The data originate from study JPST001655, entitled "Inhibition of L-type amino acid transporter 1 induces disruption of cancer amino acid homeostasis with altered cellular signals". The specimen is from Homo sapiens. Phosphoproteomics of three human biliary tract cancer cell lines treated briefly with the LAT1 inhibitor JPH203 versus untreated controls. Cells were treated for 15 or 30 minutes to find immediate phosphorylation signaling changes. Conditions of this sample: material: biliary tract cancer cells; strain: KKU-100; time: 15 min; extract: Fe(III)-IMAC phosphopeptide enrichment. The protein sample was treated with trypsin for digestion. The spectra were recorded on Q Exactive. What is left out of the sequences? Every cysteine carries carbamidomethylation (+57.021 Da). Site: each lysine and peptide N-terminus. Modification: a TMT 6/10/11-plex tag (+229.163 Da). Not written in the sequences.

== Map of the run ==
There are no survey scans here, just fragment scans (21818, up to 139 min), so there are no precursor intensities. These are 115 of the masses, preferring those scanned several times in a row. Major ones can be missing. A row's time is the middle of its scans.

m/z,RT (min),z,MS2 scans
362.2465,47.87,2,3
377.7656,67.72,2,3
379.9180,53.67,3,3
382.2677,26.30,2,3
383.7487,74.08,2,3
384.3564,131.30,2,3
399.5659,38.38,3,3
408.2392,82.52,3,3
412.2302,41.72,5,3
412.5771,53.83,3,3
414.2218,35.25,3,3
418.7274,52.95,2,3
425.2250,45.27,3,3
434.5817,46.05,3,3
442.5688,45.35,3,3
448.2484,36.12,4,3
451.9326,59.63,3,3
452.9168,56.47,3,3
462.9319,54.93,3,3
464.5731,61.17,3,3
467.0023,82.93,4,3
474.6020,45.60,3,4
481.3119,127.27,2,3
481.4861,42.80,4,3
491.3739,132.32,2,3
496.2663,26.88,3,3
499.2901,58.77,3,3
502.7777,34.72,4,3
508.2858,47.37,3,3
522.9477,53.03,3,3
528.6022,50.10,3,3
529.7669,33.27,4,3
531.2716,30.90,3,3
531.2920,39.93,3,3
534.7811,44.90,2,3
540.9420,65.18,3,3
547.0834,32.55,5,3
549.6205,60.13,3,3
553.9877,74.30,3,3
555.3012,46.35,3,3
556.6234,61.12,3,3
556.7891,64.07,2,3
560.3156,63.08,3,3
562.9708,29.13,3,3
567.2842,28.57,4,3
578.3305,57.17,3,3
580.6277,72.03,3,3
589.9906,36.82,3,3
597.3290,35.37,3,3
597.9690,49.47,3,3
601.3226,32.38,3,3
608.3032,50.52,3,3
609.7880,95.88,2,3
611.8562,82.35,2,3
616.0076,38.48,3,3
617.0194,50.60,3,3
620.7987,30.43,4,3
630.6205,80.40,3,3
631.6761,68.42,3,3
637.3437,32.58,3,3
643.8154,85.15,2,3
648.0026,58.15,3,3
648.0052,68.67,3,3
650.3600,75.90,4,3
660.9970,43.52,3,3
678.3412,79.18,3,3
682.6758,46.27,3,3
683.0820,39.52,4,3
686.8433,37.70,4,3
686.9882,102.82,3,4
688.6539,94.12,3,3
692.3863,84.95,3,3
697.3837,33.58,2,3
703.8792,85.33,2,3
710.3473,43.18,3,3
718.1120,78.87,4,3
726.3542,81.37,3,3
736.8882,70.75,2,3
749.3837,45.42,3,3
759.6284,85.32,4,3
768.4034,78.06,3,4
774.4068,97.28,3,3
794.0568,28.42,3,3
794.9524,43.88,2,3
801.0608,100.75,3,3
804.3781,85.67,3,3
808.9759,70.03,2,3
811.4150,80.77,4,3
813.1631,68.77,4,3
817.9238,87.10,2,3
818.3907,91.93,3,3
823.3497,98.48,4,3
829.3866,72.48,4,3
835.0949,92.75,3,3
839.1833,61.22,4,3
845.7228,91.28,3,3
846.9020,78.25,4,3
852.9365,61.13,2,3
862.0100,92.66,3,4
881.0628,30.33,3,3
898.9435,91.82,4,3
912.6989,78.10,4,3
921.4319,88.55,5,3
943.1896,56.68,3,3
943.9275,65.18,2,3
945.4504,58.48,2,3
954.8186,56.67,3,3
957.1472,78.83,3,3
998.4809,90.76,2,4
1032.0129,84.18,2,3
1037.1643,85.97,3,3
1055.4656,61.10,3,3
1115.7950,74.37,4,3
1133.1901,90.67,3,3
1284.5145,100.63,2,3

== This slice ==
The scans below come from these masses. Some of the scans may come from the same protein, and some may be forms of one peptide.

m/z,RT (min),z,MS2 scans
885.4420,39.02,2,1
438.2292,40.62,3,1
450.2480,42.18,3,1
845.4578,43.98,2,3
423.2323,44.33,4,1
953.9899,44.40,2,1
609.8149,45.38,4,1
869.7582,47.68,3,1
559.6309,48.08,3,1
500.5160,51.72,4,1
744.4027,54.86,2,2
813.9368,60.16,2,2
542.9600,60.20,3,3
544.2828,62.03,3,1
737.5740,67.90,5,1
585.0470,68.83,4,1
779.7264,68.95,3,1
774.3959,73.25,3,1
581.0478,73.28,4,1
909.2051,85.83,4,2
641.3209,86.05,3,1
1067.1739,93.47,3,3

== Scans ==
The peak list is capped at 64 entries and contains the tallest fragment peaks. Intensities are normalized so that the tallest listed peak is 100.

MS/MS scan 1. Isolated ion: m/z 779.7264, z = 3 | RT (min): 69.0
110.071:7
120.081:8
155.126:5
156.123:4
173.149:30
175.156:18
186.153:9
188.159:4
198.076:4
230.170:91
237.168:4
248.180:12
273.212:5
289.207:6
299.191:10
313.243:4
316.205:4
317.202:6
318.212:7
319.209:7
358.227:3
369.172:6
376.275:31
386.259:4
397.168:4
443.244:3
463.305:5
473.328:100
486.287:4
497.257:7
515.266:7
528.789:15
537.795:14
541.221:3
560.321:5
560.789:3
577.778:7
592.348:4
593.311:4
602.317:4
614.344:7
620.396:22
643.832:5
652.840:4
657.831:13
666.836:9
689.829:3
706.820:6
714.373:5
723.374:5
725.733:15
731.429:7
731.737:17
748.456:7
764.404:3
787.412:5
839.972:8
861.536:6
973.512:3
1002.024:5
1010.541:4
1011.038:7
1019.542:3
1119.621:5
Fragment matches: 120.081 -> imm(F), 230.170 -> cleaved tag, 237.168 -> y2^2, 369.172 -> a1, 376.275 -> y1, 397.168 -> b1, 473.328 -> y2, 560.321 -> y10^3, 560.789 -> b6-98^2, 620.396 -> y3, 689.829 -> b8-98^2, 731.429 -> y4-17, 748.456 -> y4, 839.972 -> y10^2, 861.536 -> y5, 1119.621 -> y7
Shortlist: {"S[Phospho]M[Oxidation]DKSDEELQFPK": 0.85, "SM[Oxidation]DKS[Phospho]DEELQFPK": 0.10}
Source protein: Protein spire homolog 1 (SPIRE1, Q08AE8)

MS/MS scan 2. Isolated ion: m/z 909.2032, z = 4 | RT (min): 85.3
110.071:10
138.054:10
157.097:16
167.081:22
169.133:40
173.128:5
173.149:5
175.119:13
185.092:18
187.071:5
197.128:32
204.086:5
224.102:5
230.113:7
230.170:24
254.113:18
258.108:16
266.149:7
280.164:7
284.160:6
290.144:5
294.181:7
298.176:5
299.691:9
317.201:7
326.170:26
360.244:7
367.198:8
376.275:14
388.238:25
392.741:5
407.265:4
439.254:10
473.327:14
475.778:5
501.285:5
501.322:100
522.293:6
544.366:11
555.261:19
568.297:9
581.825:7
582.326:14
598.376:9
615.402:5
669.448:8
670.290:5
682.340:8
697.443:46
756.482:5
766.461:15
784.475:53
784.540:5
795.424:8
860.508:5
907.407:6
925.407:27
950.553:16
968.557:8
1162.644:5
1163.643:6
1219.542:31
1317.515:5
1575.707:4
Fragment matches: 110.071 -> imm(H), 157.097 -> int. SP-28, 167.081 -> int. SP-18, 169.133 -> int. PV-28, 175.119 -> y1, 185.092 -> int. SP, 197.128 -> int. PV, 224.102 -> y5^3, 230.170 -> cleaved tag, 266.149 -> int. PVS-18, 280.164 -> int. PSI-18, 284.160 -> int. PVS, 290.144 -> y2, 294.181 -> int. PVP, 298.176 -> int. PSI, 317.201 -> b1, 326.170 -> int. PVE, 360.244 -> a2, 388.238 -> b2, 439.254 -> int. PVEI, 473.327 -> a3, 501.322 -> b3, 522.293 -> int. PVPVE, 555.261 -> y4, 568.297 -> int. PVEIE, 598.376 -> b4, 669.448 -> a5, 670.290 -> y5, 682.340 -> int. PVEIEN, 697.443 -> b5, 756.482 -> a6, 766.461 -> b6-18, 784.475 -> b6, 907.407 -> y8-18, 925.407 -> y8, 950.553 -> b8-18, 968.557 -> b8, 1219.542 -> y11-98, 1317.515 -> y11, 1575.707 -> y14-98
Shortlist: {"SALPVSPSISSAPVPVEIENLPQS[Phospho]PGTDQHDR": 0.90}
Source protein: Isoform 4 of Band 4.1-like protein 5 (EPB41L5, Q9HCM4-4) (or a close relative)

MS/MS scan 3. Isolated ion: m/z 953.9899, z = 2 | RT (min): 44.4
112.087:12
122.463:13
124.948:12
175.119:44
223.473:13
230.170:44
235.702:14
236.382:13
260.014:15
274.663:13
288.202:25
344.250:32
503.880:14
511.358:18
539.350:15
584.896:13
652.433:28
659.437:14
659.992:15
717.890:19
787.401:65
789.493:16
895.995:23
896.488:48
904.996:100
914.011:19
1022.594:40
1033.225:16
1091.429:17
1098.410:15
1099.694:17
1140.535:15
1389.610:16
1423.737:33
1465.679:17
Fragment matches: no assignments
Shortlist: unidentified

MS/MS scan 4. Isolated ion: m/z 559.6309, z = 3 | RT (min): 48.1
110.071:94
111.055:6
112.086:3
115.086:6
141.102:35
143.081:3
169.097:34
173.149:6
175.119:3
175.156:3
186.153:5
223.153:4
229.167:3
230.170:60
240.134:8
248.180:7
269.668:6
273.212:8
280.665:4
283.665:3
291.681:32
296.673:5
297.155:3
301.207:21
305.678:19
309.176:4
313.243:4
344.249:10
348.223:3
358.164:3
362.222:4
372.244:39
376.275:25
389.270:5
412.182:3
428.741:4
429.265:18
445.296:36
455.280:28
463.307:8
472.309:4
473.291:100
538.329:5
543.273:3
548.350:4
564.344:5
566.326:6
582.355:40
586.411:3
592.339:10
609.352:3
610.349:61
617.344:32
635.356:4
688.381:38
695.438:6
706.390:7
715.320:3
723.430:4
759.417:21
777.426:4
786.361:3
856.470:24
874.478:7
Fragment matches: 110.071 -> imm(H), 115.086 -> int. AA-28, 141.102 -> int. PA-28, 143.081 -> int. AA, 169.097 -> int. PA, 223.153 -> y2-98^2, 230.170 -> cleaved tag, 240.134 -> int. PAA, 273.212 -> a1, 280.665 -> y3-98^2, 296.673 -> b4-18^2, 297.155 -> int. PAAG, 301.207 -> b1, 305.678 -> b4^2, 309.176 -> y4-98^2, 344.249 -> a2, 358.164 -> y4^2, 362.222 -> b5^2, 372.244 -> b2, 376.275 -> y1, 412.182 -> int. PAAGD, 428.741 -> y7-98^2, 445.296 -> a3, 455.280 -> b3-18, 473.291 -> b3, 543.273 -> y2, 582.355 -> a4, 592.339 -> b4-18, 610.349 -> b4, 617.344 -> y4-98, 688.381 -> y5-98, 695.438 -> a5, 715.320 -> y4, 723.430 -> b5, 759.417 -> y6-98, 786.361 -> y5, 856.470 -> y7-98
Shortlist: {"AATHIPAAGDS[Phospho]K": 0.99}
Source protein: Isoform 4 of Band 4.1-like protein 5 (EPB41L5, Q9HCM4-4) (or a close relative)

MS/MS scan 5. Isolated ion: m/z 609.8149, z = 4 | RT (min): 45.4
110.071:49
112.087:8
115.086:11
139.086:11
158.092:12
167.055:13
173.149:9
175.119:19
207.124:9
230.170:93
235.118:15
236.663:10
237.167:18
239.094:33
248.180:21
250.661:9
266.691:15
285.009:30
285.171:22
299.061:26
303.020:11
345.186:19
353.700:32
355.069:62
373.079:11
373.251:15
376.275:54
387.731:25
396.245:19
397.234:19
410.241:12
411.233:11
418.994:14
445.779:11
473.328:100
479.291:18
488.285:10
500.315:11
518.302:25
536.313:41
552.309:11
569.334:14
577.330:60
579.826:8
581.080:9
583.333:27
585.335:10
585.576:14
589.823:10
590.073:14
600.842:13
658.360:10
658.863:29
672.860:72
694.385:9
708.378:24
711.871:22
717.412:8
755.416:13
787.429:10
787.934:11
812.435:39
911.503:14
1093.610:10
Fragment matches: 110.071 -> imm(H), 112.087 -> imm(R-17), 230.170 -> cleaved tag, 250.661 -> b3^2, 266.691 -> y2^2, 285.171 -> b4-98^2, 376.275 -> y1, 500.315 -> b3, 518.302 -> y7^2, 569.334 -> b4-98, 711.871 -> y12^2, 717.412 -> y4-17
Shortlist: {"GRGS[Phospho]PHLSGAGDTSISDRK": 0.85}
Source protein: Coiled-coil domain-containing protein 9 (CCDC9, Q9Y3X0)

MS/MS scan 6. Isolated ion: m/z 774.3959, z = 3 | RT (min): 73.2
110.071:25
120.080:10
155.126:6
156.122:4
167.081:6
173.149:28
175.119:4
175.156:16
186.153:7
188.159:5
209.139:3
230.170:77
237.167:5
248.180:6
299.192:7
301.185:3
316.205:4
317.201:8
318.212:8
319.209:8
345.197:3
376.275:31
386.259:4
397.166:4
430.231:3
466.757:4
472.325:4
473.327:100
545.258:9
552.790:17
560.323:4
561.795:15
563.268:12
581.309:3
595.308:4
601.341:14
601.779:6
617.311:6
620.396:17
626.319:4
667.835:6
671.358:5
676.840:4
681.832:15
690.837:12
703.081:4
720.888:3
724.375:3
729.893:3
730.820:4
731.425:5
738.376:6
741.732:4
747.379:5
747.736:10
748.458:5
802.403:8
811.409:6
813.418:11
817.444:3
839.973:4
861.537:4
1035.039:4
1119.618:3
Against scan 1, the neutral mass is about 15.99 Da lighter. The peaks in common include that scan's y1, y2, y2^2, y3, y4, y5, y7 and y10^2.
Fragment matches: 120.080 -> imm(F), 230.170 -> cleaved tag, 237.167 -> y2^2, 376.275 -> y1, 397.166 -> b1, 430.231 -> b2-98, 473.327 -> y2, 545.258 -> b3-98, 552.790 -> b6-98^2, 560.323 -> int. DKS, 601.779 -> b6^2, 617.311 -> b7-98^2, 620.396 -> y3, 681.832 -> b8-98^2, 730.820 -> b8^2, 731.425 -> y4-17, 738.376 -> b9-98^2, 741.732 -> prec-98^3, 748.458 -> y4, 802.403 -> b10-98^2, 839.973 -> y10^2, 861.537 -> y5, 1119.618 -> y7
Shortlist: {"S[Phospho]MDKSDEELQFPK": 0.90, "SMDKS[Phospho]DEELQFPK": 0.10}
Source protein: Protein spire homolog 1 (SPIRE1, Q08AE8)

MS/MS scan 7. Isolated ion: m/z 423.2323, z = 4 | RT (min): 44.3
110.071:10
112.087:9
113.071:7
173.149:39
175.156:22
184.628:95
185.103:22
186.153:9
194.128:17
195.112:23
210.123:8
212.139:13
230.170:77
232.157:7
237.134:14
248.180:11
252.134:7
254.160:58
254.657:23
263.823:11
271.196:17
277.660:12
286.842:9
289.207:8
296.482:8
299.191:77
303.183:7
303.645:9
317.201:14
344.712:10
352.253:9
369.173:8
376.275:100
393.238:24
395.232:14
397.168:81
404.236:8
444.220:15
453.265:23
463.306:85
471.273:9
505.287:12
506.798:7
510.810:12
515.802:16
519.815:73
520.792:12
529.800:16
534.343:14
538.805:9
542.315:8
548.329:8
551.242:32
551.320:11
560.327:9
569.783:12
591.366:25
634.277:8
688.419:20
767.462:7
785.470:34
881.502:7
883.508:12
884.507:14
Fragment matches: 112.087 -> imm(R-17), 195.112 -> int. PP, 230.170 -> cleaved tag, 232.157 -> y2^2, 252.134 -> int. PPG, 254.160 -> int. PR, 344.712 -> y5^2, 369.173 -> a1, 376.275 -> y1, 393.238 -> y6^2, 397.168 -> b1, 404.236 -> b6-98^2, 444.220 -> b6-18^2, 453.265 -> b3-98, 463.306 -> y2, 505.287 -> int. PRPPG, 510.810 -> y8-18^2, 519.815 -> y8^2, 529.800 -> b9-98^2, 534.343 -> y3, 551.242 -> b3, 569.783 -> b9-18^2, 591.366 -> y4, 634.277 -> b4-18, 688.419 -> y5, 767.462 -> y6-18, 785.470 -> y6
Shortlist: {"S[Phospho]PGTPRPPGASK": 0.98}
Source protein: Coiled-coil domain-containing protein 9 (CCDC9, Q9Y3X0)

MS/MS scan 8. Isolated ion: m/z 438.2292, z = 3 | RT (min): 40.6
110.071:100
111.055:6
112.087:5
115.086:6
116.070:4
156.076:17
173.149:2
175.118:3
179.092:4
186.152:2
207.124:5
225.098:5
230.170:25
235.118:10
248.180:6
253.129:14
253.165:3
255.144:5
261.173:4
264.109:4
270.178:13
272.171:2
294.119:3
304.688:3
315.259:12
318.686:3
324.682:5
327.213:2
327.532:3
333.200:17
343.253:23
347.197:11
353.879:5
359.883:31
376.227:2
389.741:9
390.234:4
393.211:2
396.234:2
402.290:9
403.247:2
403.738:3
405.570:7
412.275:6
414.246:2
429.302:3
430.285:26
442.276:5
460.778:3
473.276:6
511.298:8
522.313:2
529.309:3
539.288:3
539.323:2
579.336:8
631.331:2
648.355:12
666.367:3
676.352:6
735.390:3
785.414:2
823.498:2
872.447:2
Fragment matches: 110.071 -> imm(H), 112.087 -> imm(R-17), 156.076 -> y1, 225.098 -> int. SH, 230.170 -> cleaved tag, 235.118 -> y2-18, 253.129 -> y2, 315.259 -> a1, 318.686 -> b4-98^2, 324.682 -> y6-98^2, 327.213 -> int. GLR, 343.253 -> b1, 347.197 -> b5-98^2, 393.211 -> y7-98^2, 402.290 -> a2, 403.738 -> b6-98^2, 405.570 -> prec-98^3, 412.275 -> b2-18, 430.285 -> b2, 522.313 -> y4, 579.336 -> y5, 648.355 -> y6-98, 785.414 -> y7-98, 872.447 -> y8-98
Shortlist: {"LSHS[Phospho]GLRPH": 0.99}
Source protein: Zinc finger protein 579 (ZNF579, Q8NAF0)

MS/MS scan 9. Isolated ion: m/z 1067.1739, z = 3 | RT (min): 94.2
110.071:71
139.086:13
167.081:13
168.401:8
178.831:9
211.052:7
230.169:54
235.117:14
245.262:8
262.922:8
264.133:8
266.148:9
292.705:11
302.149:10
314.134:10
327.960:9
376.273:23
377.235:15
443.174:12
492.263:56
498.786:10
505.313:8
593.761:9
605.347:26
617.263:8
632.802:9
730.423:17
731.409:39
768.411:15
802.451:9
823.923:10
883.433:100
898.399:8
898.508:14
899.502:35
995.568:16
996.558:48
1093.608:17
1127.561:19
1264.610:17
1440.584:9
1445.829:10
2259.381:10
Fragment matches: 110.071 -> imm(H), 230.169 -> cleaved tag, 235.117 -> int. HP, 266.148 -> int. PPA, 314.134 -> int. PTD, 376.273 -> y1, 377.235 -> b1, 443.174 -> int. PTDE, 492.263 -> b2, 605.347 -> b3, 632.802 -> b8^2, 730.423 -> y4, 768.411 -> b4, 883.433 -> b5, 898.508 -> y6, 995.568 -> y7, 1127.561 -> b7, 1264.610 -> b8
Shortlist: {"FDIYDPFHPTDEAYS[Phospho]PPPAPEQK": 0.60, "FDIYDPFHPTDEAY[Phospho]SPPPAPEQK": 0.30, "FDIYDPFHPT[Phospho]DEAYSPPPAPEQK": 0.10}
Source protein: Splicing factor, arginine/serine-rich 19 (SCAF1, Q9H7N4)

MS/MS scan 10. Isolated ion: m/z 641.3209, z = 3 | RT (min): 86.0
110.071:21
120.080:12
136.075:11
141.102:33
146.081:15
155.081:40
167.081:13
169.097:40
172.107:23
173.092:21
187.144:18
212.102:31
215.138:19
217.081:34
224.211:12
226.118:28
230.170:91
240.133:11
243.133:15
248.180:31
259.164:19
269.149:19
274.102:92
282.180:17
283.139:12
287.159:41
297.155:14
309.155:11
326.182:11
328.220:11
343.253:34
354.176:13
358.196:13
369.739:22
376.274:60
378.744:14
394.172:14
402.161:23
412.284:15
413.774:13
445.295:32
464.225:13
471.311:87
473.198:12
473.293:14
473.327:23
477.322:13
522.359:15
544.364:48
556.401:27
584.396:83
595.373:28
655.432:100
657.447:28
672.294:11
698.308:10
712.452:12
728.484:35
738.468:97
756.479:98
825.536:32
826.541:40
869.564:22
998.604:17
Fragment matches: 212.102 -> int. GPG, 217.081 -> y2-98, 226.118 -> int. AGP, 230.170 -> cleaved tag, 274.102 -> y3-98, 283.139 -> int. AGPG, 297.155 -> int. PGAA, 343.253 -> b1, 354.176 -> int. PGAAG, 402.161 -> y5-98, 471.311 -> b2, 473.198 -> y6-98, 556.401 -> a3, 584.396 -> b3, 655.432 -> b4, 698.308 -> y9-98, 728.484 -> a5, 738.468 -> b5-18, 756.479 -> b5, 869.564 -> b6, 998.604 -> b7
Shortlist: {"LQLATLEAGPGAAGAGS[Phospho]E": 0.99}
Source protein: Transmembrane protein 238 (TMEM238, C9JI98)

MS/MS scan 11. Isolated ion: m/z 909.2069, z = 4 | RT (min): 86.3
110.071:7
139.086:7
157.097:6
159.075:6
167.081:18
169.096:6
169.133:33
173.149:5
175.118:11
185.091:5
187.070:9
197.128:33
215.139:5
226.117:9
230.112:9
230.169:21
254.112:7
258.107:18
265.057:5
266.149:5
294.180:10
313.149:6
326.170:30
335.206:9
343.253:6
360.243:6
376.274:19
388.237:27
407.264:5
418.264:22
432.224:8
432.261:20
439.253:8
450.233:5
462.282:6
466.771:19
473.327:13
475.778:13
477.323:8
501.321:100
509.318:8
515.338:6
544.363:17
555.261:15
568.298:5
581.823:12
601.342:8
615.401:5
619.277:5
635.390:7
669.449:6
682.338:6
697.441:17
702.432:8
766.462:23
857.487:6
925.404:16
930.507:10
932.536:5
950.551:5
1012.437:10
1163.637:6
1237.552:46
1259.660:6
The same precursor as scan 2. A modification may sit on another residue here, which would move the fragments between the two sites. The peaks in common include that scan's b2, b3, b5, y1, y4 and y8.
Fragment matches: 110.071 -> imm(H), 175.118 -> y1, 230.169 -> cleaved tag, 294.180 -> int. PVP, 313.149 -> int. PQS, 326.170 -> int. PVE, 360.243 -> a2, 388.237 -> b2, 439.253 -> int. PVEI, 473.327 -> a3, 501.321 -> b3, 555.261 -> y4, 568.298 -> int. PVEIE, 619.277 -> y11^2, 669.449 -> a5, 682.338 -> int. PVEIEN, 697.441 -> b5, 766.462 -> b6-98, 925.404 -> y8, 950.551 -> b8-98, 1012.437 -> y9, 1237.552 -> y11
Shortlist: {"SALPVS[Phospho]PSISSAPVPVEIENLPQSPGTDQHDR": 0.85}
Source protein: Isoform 4 of Band 4.1-like protein 5 (EPB41L5, Q9HCM4-4) (or a close relative)

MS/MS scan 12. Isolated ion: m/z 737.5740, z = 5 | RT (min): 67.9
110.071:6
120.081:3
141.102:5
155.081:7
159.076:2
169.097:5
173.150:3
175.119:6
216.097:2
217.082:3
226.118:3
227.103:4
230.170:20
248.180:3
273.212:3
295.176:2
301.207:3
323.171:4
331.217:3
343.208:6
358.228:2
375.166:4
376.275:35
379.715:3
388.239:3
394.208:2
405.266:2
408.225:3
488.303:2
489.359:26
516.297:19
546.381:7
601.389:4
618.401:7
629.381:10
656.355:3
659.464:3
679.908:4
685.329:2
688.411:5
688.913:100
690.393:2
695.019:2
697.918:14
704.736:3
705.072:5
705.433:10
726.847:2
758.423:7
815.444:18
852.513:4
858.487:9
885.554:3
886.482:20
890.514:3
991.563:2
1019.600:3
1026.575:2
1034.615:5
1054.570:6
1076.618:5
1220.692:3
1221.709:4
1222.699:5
Fragment matches: 110.071 -> imm(H), 216.097 -> int. SGA, 226.118 -> int. GAP, 230.170 -> cleaved tag, 323.171 -> int. PAPG, 331.217 -> b1, 376.275 -> y1, 388.239 -> b2, 394.208 -> int. PGPAA, 488.303 -> a3, 489.359 -> y2, 516.297 -> b3, 601.389 -> a4, 618.401 -> y3, 629.381 -> b4, 688.411 -> y4-17, 705.433 -> y4, 758.423 -> b5, 815.444 -> b6, 858.487 -> a7, 886.482 -> b7, 890.514 -> y7, 991.563 -> y8, 1026.575 -> a9, 1054.570 -> b9
Shortlist: {"TGQLEGAPAPGPAAS[Phospho]PQTLDHSGATATGGASELK": 0.55, "TGQLEGAPAPGPAASPQTLDHS[Phospho]GATATGGASELK": 0.15, "TGQLEGAPAPGPAASPQTLDHSGAT[Phospho]ATGGASELK": 0.10, "TGQLEGAPAPGPAASPQT[Phospho]LDHSGATATGGASELK": 0.10}
Source protein: Hepatocyte nuclear factor 3-alpha (FOXA1, P55317)

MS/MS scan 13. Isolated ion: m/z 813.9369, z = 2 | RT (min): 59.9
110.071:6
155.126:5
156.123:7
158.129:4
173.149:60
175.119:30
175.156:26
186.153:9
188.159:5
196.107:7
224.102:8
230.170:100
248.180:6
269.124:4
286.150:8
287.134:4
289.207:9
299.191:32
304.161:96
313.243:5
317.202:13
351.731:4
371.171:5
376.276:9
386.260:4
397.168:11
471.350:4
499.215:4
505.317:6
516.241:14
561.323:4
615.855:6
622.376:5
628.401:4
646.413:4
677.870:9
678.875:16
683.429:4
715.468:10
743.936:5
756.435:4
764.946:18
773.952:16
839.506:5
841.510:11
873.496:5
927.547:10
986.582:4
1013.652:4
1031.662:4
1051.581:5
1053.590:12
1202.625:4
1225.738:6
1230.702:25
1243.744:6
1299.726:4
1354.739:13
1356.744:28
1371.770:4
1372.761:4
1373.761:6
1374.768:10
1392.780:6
Fragment matches: 175.119 -> y1, 230.170 -> cleaved tag, 286.150 -> y2-18, 287.134 -> y2-17, 304.161 -> y2, 397.168 -> b1, 499.215 -> y4-17, 516.241 -> y4, 615.855 -> y8^2, 683.429 -> int. LKPD, 715.468 -> int. PFLK, 764.946 -> prec-98^2, 873.496 -> y5, 927.547 -> int. PFLKPD, 986.582 -> y6, 1013.652 -> b5-98, 1225.738 -> b7-98, 1230.702 -> y8
Shortlist: {"S[Phospho]PFLKPDER": 0.99}
Source protein: Splicing factor, arginine/serine-rich 19 (SCAF1, Q9H7N4)

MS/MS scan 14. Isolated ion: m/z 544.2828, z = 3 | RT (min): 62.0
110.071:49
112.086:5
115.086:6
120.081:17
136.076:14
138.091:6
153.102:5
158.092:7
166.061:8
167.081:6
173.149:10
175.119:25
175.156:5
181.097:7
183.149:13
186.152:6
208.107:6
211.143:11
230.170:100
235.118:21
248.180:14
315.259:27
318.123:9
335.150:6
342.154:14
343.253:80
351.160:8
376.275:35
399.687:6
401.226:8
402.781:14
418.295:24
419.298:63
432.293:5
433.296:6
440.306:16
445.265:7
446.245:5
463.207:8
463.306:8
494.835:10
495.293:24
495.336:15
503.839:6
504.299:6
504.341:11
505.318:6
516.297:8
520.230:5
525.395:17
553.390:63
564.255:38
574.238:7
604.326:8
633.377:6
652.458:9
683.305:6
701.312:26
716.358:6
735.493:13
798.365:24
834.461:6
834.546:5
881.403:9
Fragment matches: 110.071 -> imm(H), 112.086 -> imm(R-17), 158.092 -> y1-17, 175.119 -> y1, 183.149 -> int. PL-28, 211.143 -> int. PL, 230.170 -> cleaved tag, 235.118 -> int. PH, 315.259 -> a1, 318.123 -> y2-17, 335.150 -> y2, 342.154 -> y5-18^2, 343.253 -> b1, 351.160 -> y5^2, 399.687 -> y6^2, 440.306 -> b2, 463.207 -> y3, 525.395 -> a3, 553.390 -> b3, 564.255 -> y4, 652.458 -> b4, 683.305 -> y5-18, 701.312 -> y5, 735.493 -> b5-98, 798.365 -> y6, 881.403 -> y7-98
Shortlist: {"LPLVT[Phospho]PHTQCR": 0.99}
Source protein: 26S proteasome regulatory subunit 4 (PSMC1, P62191)

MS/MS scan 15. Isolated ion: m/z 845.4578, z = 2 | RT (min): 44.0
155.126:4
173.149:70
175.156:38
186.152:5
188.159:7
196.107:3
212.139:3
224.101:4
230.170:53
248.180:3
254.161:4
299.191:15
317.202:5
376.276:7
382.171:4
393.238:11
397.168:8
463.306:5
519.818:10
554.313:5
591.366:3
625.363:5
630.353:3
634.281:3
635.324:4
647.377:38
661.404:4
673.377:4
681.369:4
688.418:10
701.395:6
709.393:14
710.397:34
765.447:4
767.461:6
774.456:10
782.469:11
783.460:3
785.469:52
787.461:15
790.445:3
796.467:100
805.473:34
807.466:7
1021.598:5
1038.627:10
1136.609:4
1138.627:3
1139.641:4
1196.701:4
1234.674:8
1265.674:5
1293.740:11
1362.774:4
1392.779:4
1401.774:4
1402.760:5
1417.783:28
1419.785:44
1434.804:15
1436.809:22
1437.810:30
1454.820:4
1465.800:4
The same neutral mass as scan 7, in a different charge state and at about the same time. The peaks in common include scan 7's b1, y1, y2, y4, y5, y6, y6^2 and y8^2.
Fragment matches: 230.170 -> cleaved tag, 376.276 -> y1, 393.238 -> y6^2, 397.168 -> b1, 463.306 -> y2, 519.818 -> y8^2, 554.313 -> b4-98, 591.366 -> y4, 634.281 -> b4-18, 647.377 -> y11^2, 688.418 -> y5, 767.461 -> y6-18, 785.469 -> y6, 796.467 -> prec-98^2, 807.466 -> b6-98, 1021.598 -> y8-17, 1038.627 -> y8, 1196.701 -> y10, 1293.740 -> y11
Shortlist: {"S[Phospho]PGTPRPPGASK": 0.99}
Source protein: Coiled-coil domain-containing protein 9 (CCDC9, Q9Y3X0)

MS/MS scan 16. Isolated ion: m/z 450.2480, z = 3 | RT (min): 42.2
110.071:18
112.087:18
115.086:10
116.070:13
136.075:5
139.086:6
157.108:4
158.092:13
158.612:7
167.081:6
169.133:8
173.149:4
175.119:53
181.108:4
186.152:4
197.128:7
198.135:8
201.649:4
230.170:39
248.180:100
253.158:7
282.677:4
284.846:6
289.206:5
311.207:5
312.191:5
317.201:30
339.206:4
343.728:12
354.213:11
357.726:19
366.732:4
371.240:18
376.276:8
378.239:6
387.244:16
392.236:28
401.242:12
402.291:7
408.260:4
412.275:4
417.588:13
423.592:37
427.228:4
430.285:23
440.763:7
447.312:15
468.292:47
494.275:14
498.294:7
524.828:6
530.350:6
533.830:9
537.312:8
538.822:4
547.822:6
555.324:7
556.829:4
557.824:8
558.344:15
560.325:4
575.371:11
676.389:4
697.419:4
Fragment matches: 112.087 -> imm(R-17), 157.108 -> y1-18, 158.092 -> y1-17, 175.119 -> y1, 230.170 -> cleaved tag, 289.206 -> a1, 317.201 -> b1, 354.213 -> y3-17, 357.726 -> b4^2, 371.240 -> y3, 392.236 -> b5-98^2, 402.291 -> a2, 412.275 -> b2-18, 417.588 -> prec-98^3, 430.285 -> b2, 440.763 -> b6-98^2, 468.292 -> y4, 530.350 -> a3, 537.312 -> y5-98, 538.822 -> b8-98^2, 558.344 -> b3, 697.419 -> b4-17
Shortlist: {"SLQRS[Phospho]PPVR": 0.99}
Source protein: AP-4 complex accessory subunit RUSC2 (RUSC2, Q8N2Y8)

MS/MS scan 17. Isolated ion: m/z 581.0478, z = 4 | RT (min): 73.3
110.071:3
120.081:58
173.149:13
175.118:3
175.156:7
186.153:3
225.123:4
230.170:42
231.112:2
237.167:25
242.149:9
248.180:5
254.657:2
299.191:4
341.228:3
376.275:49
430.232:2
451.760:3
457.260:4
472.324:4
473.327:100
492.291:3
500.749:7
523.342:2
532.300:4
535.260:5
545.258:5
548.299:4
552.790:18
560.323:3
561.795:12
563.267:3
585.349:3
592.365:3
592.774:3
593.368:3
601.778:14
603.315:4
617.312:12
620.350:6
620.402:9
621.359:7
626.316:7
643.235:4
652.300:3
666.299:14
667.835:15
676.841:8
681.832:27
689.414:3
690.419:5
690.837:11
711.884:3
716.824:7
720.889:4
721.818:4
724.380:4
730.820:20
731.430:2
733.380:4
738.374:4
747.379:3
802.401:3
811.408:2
The same neutral mass as scan 6, at another charge and at about the same time. The peaks in common include that scan's b6^2, b8^2, y1, y2, y2^2 and y3.
Fragment matches: 120.081 -> imm(F), 230.170 -> cleaved tag, 237.167 -> y2^2, 242.149 -> int. LQ, 376.275 -> y1, 430.232 -> b2-98, 451.760 -> b4-98^2, 473.327 -> y2, 500.749 -> b4^2, 535.260 -> b5-18^2, 545.258 -> b3-98, 552.790 -> b6-98^2, 560.323 -> int. DKS, 592.774 -> b6-18^2, 601.778 -> b6^2, 617.312 -> b7-98^2, 620.402 -> y3, 643.235 -> b3, 666.299 -> b7^2, 681.832 -> b8-98^2, 721.818 -> b8-18^2, 730.820 -> b8^2, 731.430 -> y4-17, 738.374 -> b9-98^2, 802.401 -> b10-98^2
Shortlist: {"S[Phospho]MDKSDEELQFPK": 0.99}
Source protein: Protein spire homolog 1 (SPIRE1, Q08AE8)

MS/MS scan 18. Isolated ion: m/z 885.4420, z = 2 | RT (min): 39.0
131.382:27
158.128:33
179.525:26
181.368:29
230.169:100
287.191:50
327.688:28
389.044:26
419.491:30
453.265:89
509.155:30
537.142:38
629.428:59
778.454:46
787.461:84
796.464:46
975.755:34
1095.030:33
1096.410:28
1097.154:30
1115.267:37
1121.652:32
Fragment matches: 230.169 -> cleaved tag, 287.191 -> b1, 453.265 -> b3-98, 629.428 -> y3, 1121.652 -> y9-98
Shortlist: {"GPS[Phospho]PAPASS[Phospho]PKR": 0.80, "GPS[Phospho]PAPAS[Phospho]SPKR": 0.10}
Source protein: Splicing factor, arginine/serine-rich 19 (SCAF1, Q9H7N4)

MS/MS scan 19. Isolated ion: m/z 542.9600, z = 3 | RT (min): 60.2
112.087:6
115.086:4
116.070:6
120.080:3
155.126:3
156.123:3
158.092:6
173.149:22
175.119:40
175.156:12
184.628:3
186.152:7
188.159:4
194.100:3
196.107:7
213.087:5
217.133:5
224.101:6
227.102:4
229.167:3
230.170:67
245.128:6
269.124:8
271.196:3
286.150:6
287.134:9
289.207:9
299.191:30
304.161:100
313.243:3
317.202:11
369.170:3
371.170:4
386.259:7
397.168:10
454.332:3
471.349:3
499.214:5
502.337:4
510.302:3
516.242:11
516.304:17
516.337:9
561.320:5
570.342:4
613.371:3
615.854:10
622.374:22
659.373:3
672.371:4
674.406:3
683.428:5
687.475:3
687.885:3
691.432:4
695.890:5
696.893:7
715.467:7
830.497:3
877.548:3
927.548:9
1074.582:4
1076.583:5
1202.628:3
The same neutral mass as scan 13, in a different charge state and at about the same time. The peaks in common include that scan's b1, y1, y2, y4 and y8^2.
Fragment matches: 112.087 -> imm(R-17), 120.080 -> imm(F), 158.092 -> y1-17, 175.119 -> y1, 230.170 -> cleaved tag, 286.150 -> y2-18, 287.134 -> y2-17, 304.161 -> y2, 369.170 -> a1, 397.168 -> b1, 499.214 -> y4-17, 510.302 -> prec-98^3, 516.242 -> y4, 570.342 -> int. KPD, 613.371 -> b7-98^2, 615.854 -> y8^2, 683.428 -> int. LKPD, 715.467 -> int. PFLK, 927.548 -> int. PFLKPD
Shortlist: {"S[Phospho]PFLKPDER": 0.99}
Source protein: Splicing factor, arginine/serine-rich 19 (SCAF1, Q9H7N4)

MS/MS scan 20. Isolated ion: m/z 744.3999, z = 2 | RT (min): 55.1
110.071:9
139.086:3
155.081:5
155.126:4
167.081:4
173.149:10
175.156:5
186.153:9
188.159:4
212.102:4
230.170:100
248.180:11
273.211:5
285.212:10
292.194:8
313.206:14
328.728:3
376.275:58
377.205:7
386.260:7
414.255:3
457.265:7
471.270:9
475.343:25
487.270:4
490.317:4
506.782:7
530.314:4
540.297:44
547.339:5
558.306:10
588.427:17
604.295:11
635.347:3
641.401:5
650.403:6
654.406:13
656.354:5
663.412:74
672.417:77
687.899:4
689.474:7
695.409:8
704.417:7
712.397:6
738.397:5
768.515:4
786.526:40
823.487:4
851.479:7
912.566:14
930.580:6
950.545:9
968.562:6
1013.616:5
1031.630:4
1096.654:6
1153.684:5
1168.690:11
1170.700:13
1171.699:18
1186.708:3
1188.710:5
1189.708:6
Fragment matches: 230.170 -> cleaved tag, 376.275 -> y1, 377.205 -> b1, 414.255 -> b2-64, 475.343 -> y2, 588.427 -> y3, 604.295 -> b4-98, 689.474 -> y4, 695.409 -> prec-98^2, 712.397 -> prec-64^2, 768.515 -> y5-18, 786.526 -> y5, 912.566 -> y7-98, 1013.616 -> y8-98
Shortlist: {"M[Oxidation]TGS[Phospho]PTLVK": 0.55, "M[Oxidation]T[Phospho]GSPTLVK": 0.40}
Source protein: Forkhead box protein P4 (FOXP4, Q8IVH2)

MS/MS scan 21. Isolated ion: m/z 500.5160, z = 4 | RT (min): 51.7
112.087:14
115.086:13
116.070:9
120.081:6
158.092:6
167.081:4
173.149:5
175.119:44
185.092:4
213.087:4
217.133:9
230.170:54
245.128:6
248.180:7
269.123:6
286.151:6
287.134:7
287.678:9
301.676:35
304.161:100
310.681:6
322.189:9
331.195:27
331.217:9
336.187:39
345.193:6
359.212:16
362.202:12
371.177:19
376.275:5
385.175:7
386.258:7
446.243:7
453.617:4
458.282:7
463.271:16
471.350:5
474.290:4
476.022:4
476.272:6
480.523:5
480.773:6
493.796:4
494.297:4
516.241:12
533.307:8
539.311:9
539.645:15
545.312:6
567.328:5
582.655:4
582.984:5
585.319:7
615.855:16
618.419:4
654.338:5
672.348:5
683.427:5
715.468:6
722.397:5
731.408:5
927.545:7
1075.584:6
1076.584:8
Against scan 13, this peptide measures about 372.18 Da heavier. The peaks in common include that scan's y1, y2, y4 and y8^2.
Fragment matches: 112.087 -> imm(R-17), 120.081 -> imm(F), 158.092 -> y1-17, 175.119 -> y1, 185.092 -> int. PD-28, 213.087 -> int. PD, 217.133 -> int. PF-28, 230.170 -> cleaved tag, 245.128 -> int. PF, 286.151 -> y2-18, 287.134 -> y2-17, 301.676 -> b3^2, 304.161 -> y2, 331.217 -> a1, 336.187 -> b4-98^2, 359.212 -> b1, 385.175 -> b4^2, 446.243 -> b2, 471.350 -> int. LK, 476.022 -> prec-98^4, 476.272 -> prec-98^4 13C, 493.796 -> y6^2, 494.297 -> y6^2 13C, 516.241 -> y4, 567.328 -> y7^2, 585.319 -> b3-17, 615.855 -> y8^2, 618.419 -> int. FLK, 683.427 -> int. LKPD, 715.468 -> int. PFLK, 927.545 -> int. PFLKPD
Shortlist: {"ESRS[Phospho]PFLKPDER": 0.99}
Source protein: Splicing factor, arginine/serine-rich 19 (SCAF1, Q9H7N4)

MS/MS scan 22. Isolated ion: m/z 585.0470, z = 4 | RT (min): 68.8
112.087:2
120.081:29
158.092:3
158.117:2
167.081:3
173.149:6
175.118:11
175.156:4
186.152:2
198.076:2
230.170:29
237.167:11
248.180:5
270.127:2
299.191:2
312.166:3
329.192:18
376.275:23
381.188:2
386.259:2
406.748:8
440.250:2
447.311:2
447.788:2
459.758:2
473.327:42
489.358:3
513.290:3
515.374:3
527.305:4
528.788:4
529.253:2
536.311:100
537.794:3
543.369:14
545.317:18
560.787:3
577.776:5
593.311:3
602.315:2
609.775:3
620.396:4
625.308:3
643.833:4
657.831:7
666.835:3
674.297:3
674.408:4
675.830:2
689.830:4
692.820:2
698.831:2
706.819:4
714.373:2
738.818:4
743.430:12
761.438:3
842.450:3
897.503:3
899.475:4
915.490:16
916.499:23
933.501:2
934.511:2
The same neutral mass as scan 1, at another charge and at about the same time. Recurring here: that scan's y1, y2, y2^2 and y3.
Fragment matches: 120.081 -> imm(F), 230.170 -> cleaved tag, 237.167 -> y2^2, 376.275 -> y1, 459.758 -> b4-98^2, 473.327 -> y2, 560.787 -> b6-98^2, 609.775 -> b6^2, 620.396 -> y3, 625.308 -> b7-98^2, 674.297 -> b7^2, 689.830 -> b8-98^2, 738.818 -> b8^2
Shortlist: {"S[Phospho]M[Oxidation]DKSDEELQFPK": 0.90, "SM[Oxidation]DKS[Phospho]DEELQFPK": 0.05}
Source protein: Protein spire homolog 1 (SPIRE1, Q08AE8)

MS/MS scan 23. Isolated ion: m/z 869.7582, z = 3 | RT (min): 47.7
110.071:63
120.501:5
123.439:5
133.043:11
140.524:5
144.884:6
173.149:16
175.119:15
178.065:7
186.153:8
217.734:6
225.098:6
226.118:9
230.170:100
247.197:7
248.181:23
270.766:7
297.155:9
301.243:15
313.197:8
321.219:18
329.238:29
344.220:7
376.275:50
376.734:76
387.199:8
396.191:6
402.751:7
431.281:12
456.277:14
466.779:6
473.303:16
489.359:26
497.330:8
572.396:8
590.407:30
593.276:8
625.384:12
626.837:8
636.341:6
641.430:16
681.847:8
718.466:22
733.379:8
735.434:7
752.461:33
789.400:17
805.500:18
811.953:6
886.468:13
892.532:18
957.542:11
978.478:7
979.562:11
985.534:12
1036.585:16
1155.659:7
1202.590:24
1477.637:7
Fragment matches: 110.071 -> imm(H), 133.043 -> imm(C(cam)), 175.119 -> y1, 230.170 -> cleaved tag, 297.155 -> int. PAQ, 301.243 -> a1, 329.238 -> b1, 387.199 -> y3, 497.330 -> b3, 593.276 -> y5-98, 625.384 -> b4, 789.400 -> y7-98, 886.468 -> b6, 957.542 -> a7, 985.534 -> b7, 1202.590 -> y11-98
Shortlist: {"VPAQCTVPSHPQSTPVHS[Phospho]PDR at M+1": 0.75}
Source protein: DNA helicase MCM9 (MCM9, Q9NXL9), if the peptide is right

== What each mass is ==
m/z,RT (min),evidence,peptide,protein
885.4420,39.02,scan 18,GPS[Phospho]PAPASS[Phospho]PKR (site uncertain),SCAF1
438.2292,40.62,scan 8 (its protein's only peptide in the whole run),LSHS[Phospho]GLRPH,ZNF579 (rests on one peptide)
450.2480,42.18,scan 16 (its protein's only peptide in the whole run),SLQRS[Phospho]PPVR,RUSC2 (rests on one peptide)
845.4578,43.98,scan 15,S[Phospho]PGTPRPPGASK,CCDC9
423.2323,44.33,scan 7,S[Phospho]PGTPRPPGASK,CCDC9
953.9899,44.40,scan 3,unassigned,-
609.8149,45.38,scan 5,GRGS[Phospho]PHLSGAGDTSISDRK,CCDC9
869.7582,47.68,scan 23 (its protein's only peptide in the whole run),VPAQCTVPSHPQSTPVHS[Phospho]PDR at M+1 (uncertain),"MCM9, if the peptide is right (rests on one peptide)"
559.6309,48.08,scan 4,AATHIPAAGDS[Phospho]K,EPB41L5 (or a close relative)
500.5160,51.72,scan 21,ESRS[Phospho]PFLKPDER,SCAF1
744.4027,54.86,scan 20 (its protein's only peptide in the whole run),M[Oxidation]TGS[Phospho]PTLVK (site uncertain),FOXP4 (rests on one peptide)
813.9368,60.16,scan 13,S[Phospho]PFLKPDER,SCAF1
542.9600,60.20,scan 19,S[Phospho]PFLKPDER,SCAF1
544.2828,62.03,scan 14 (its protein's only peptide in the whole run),LPLVT[Phospho]PHTQCR,PSMC1 (rests on one peptide)
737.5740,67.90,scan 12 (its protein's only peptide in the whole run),TGQLEGAPAPGPAAS[Phospho]PQTLDHSGATATGGASELK (site uncertain),FOXA1 (rests on one peptide)
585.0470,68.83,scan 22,S[Phospho]M[Oxidation]DKSDEELQFPK (site uncertain),SPIRE1
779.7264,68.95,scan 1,S[Phospho]M[Oxidation]DKSDEELQFPK (site uncertain),SPIRE1
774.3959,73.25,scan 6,S[Phospho]MDKSDEELQFPK (site uncertain),SPIRE1
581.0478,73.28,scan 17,S[Phospho]MDKSDEELQFPK,SPIRE1
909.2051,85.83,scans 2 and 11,SALPVSPSISSAPVPVEIENLPQS[Phospho]PGTDQHDR,EPB41L5 (or a close relative)
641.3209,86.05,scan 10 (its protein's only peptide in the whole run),LQLATLEAGPGAAGAGS[Phospho]E,TMEM238 (rests on one peptide)
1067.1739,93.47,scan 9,FDIYDPFHPTDEAYS[Phospho]PPPAPEQK (site uncertain),SCAF1

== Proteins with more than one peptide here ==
- Scans 2, 4 and 11: 2 peptides of Isoform 4 of Band 4.1-like protein 5 (EPB41L5, Q9HCM4-4). These scans cover residues 29-40 and 413-444 of its 687 residues. Each could also come from a close relative.
- Scans 5, 7 and 15: 2 peptides of Coiled-coil domain-containing protein 9 (CCDC9, Q9Y3X0). These scans cover residues 80-91 and 134-152 of its 531 residues.
- Scans 9, 13, 18, 19 and 21: 4 peptides of Splicing factor, arginine/serine-rich 19 (SCAF1, Q9H7N4). These scans cover residues 225-247, 717-728 and 871-882 of its 1312 residues.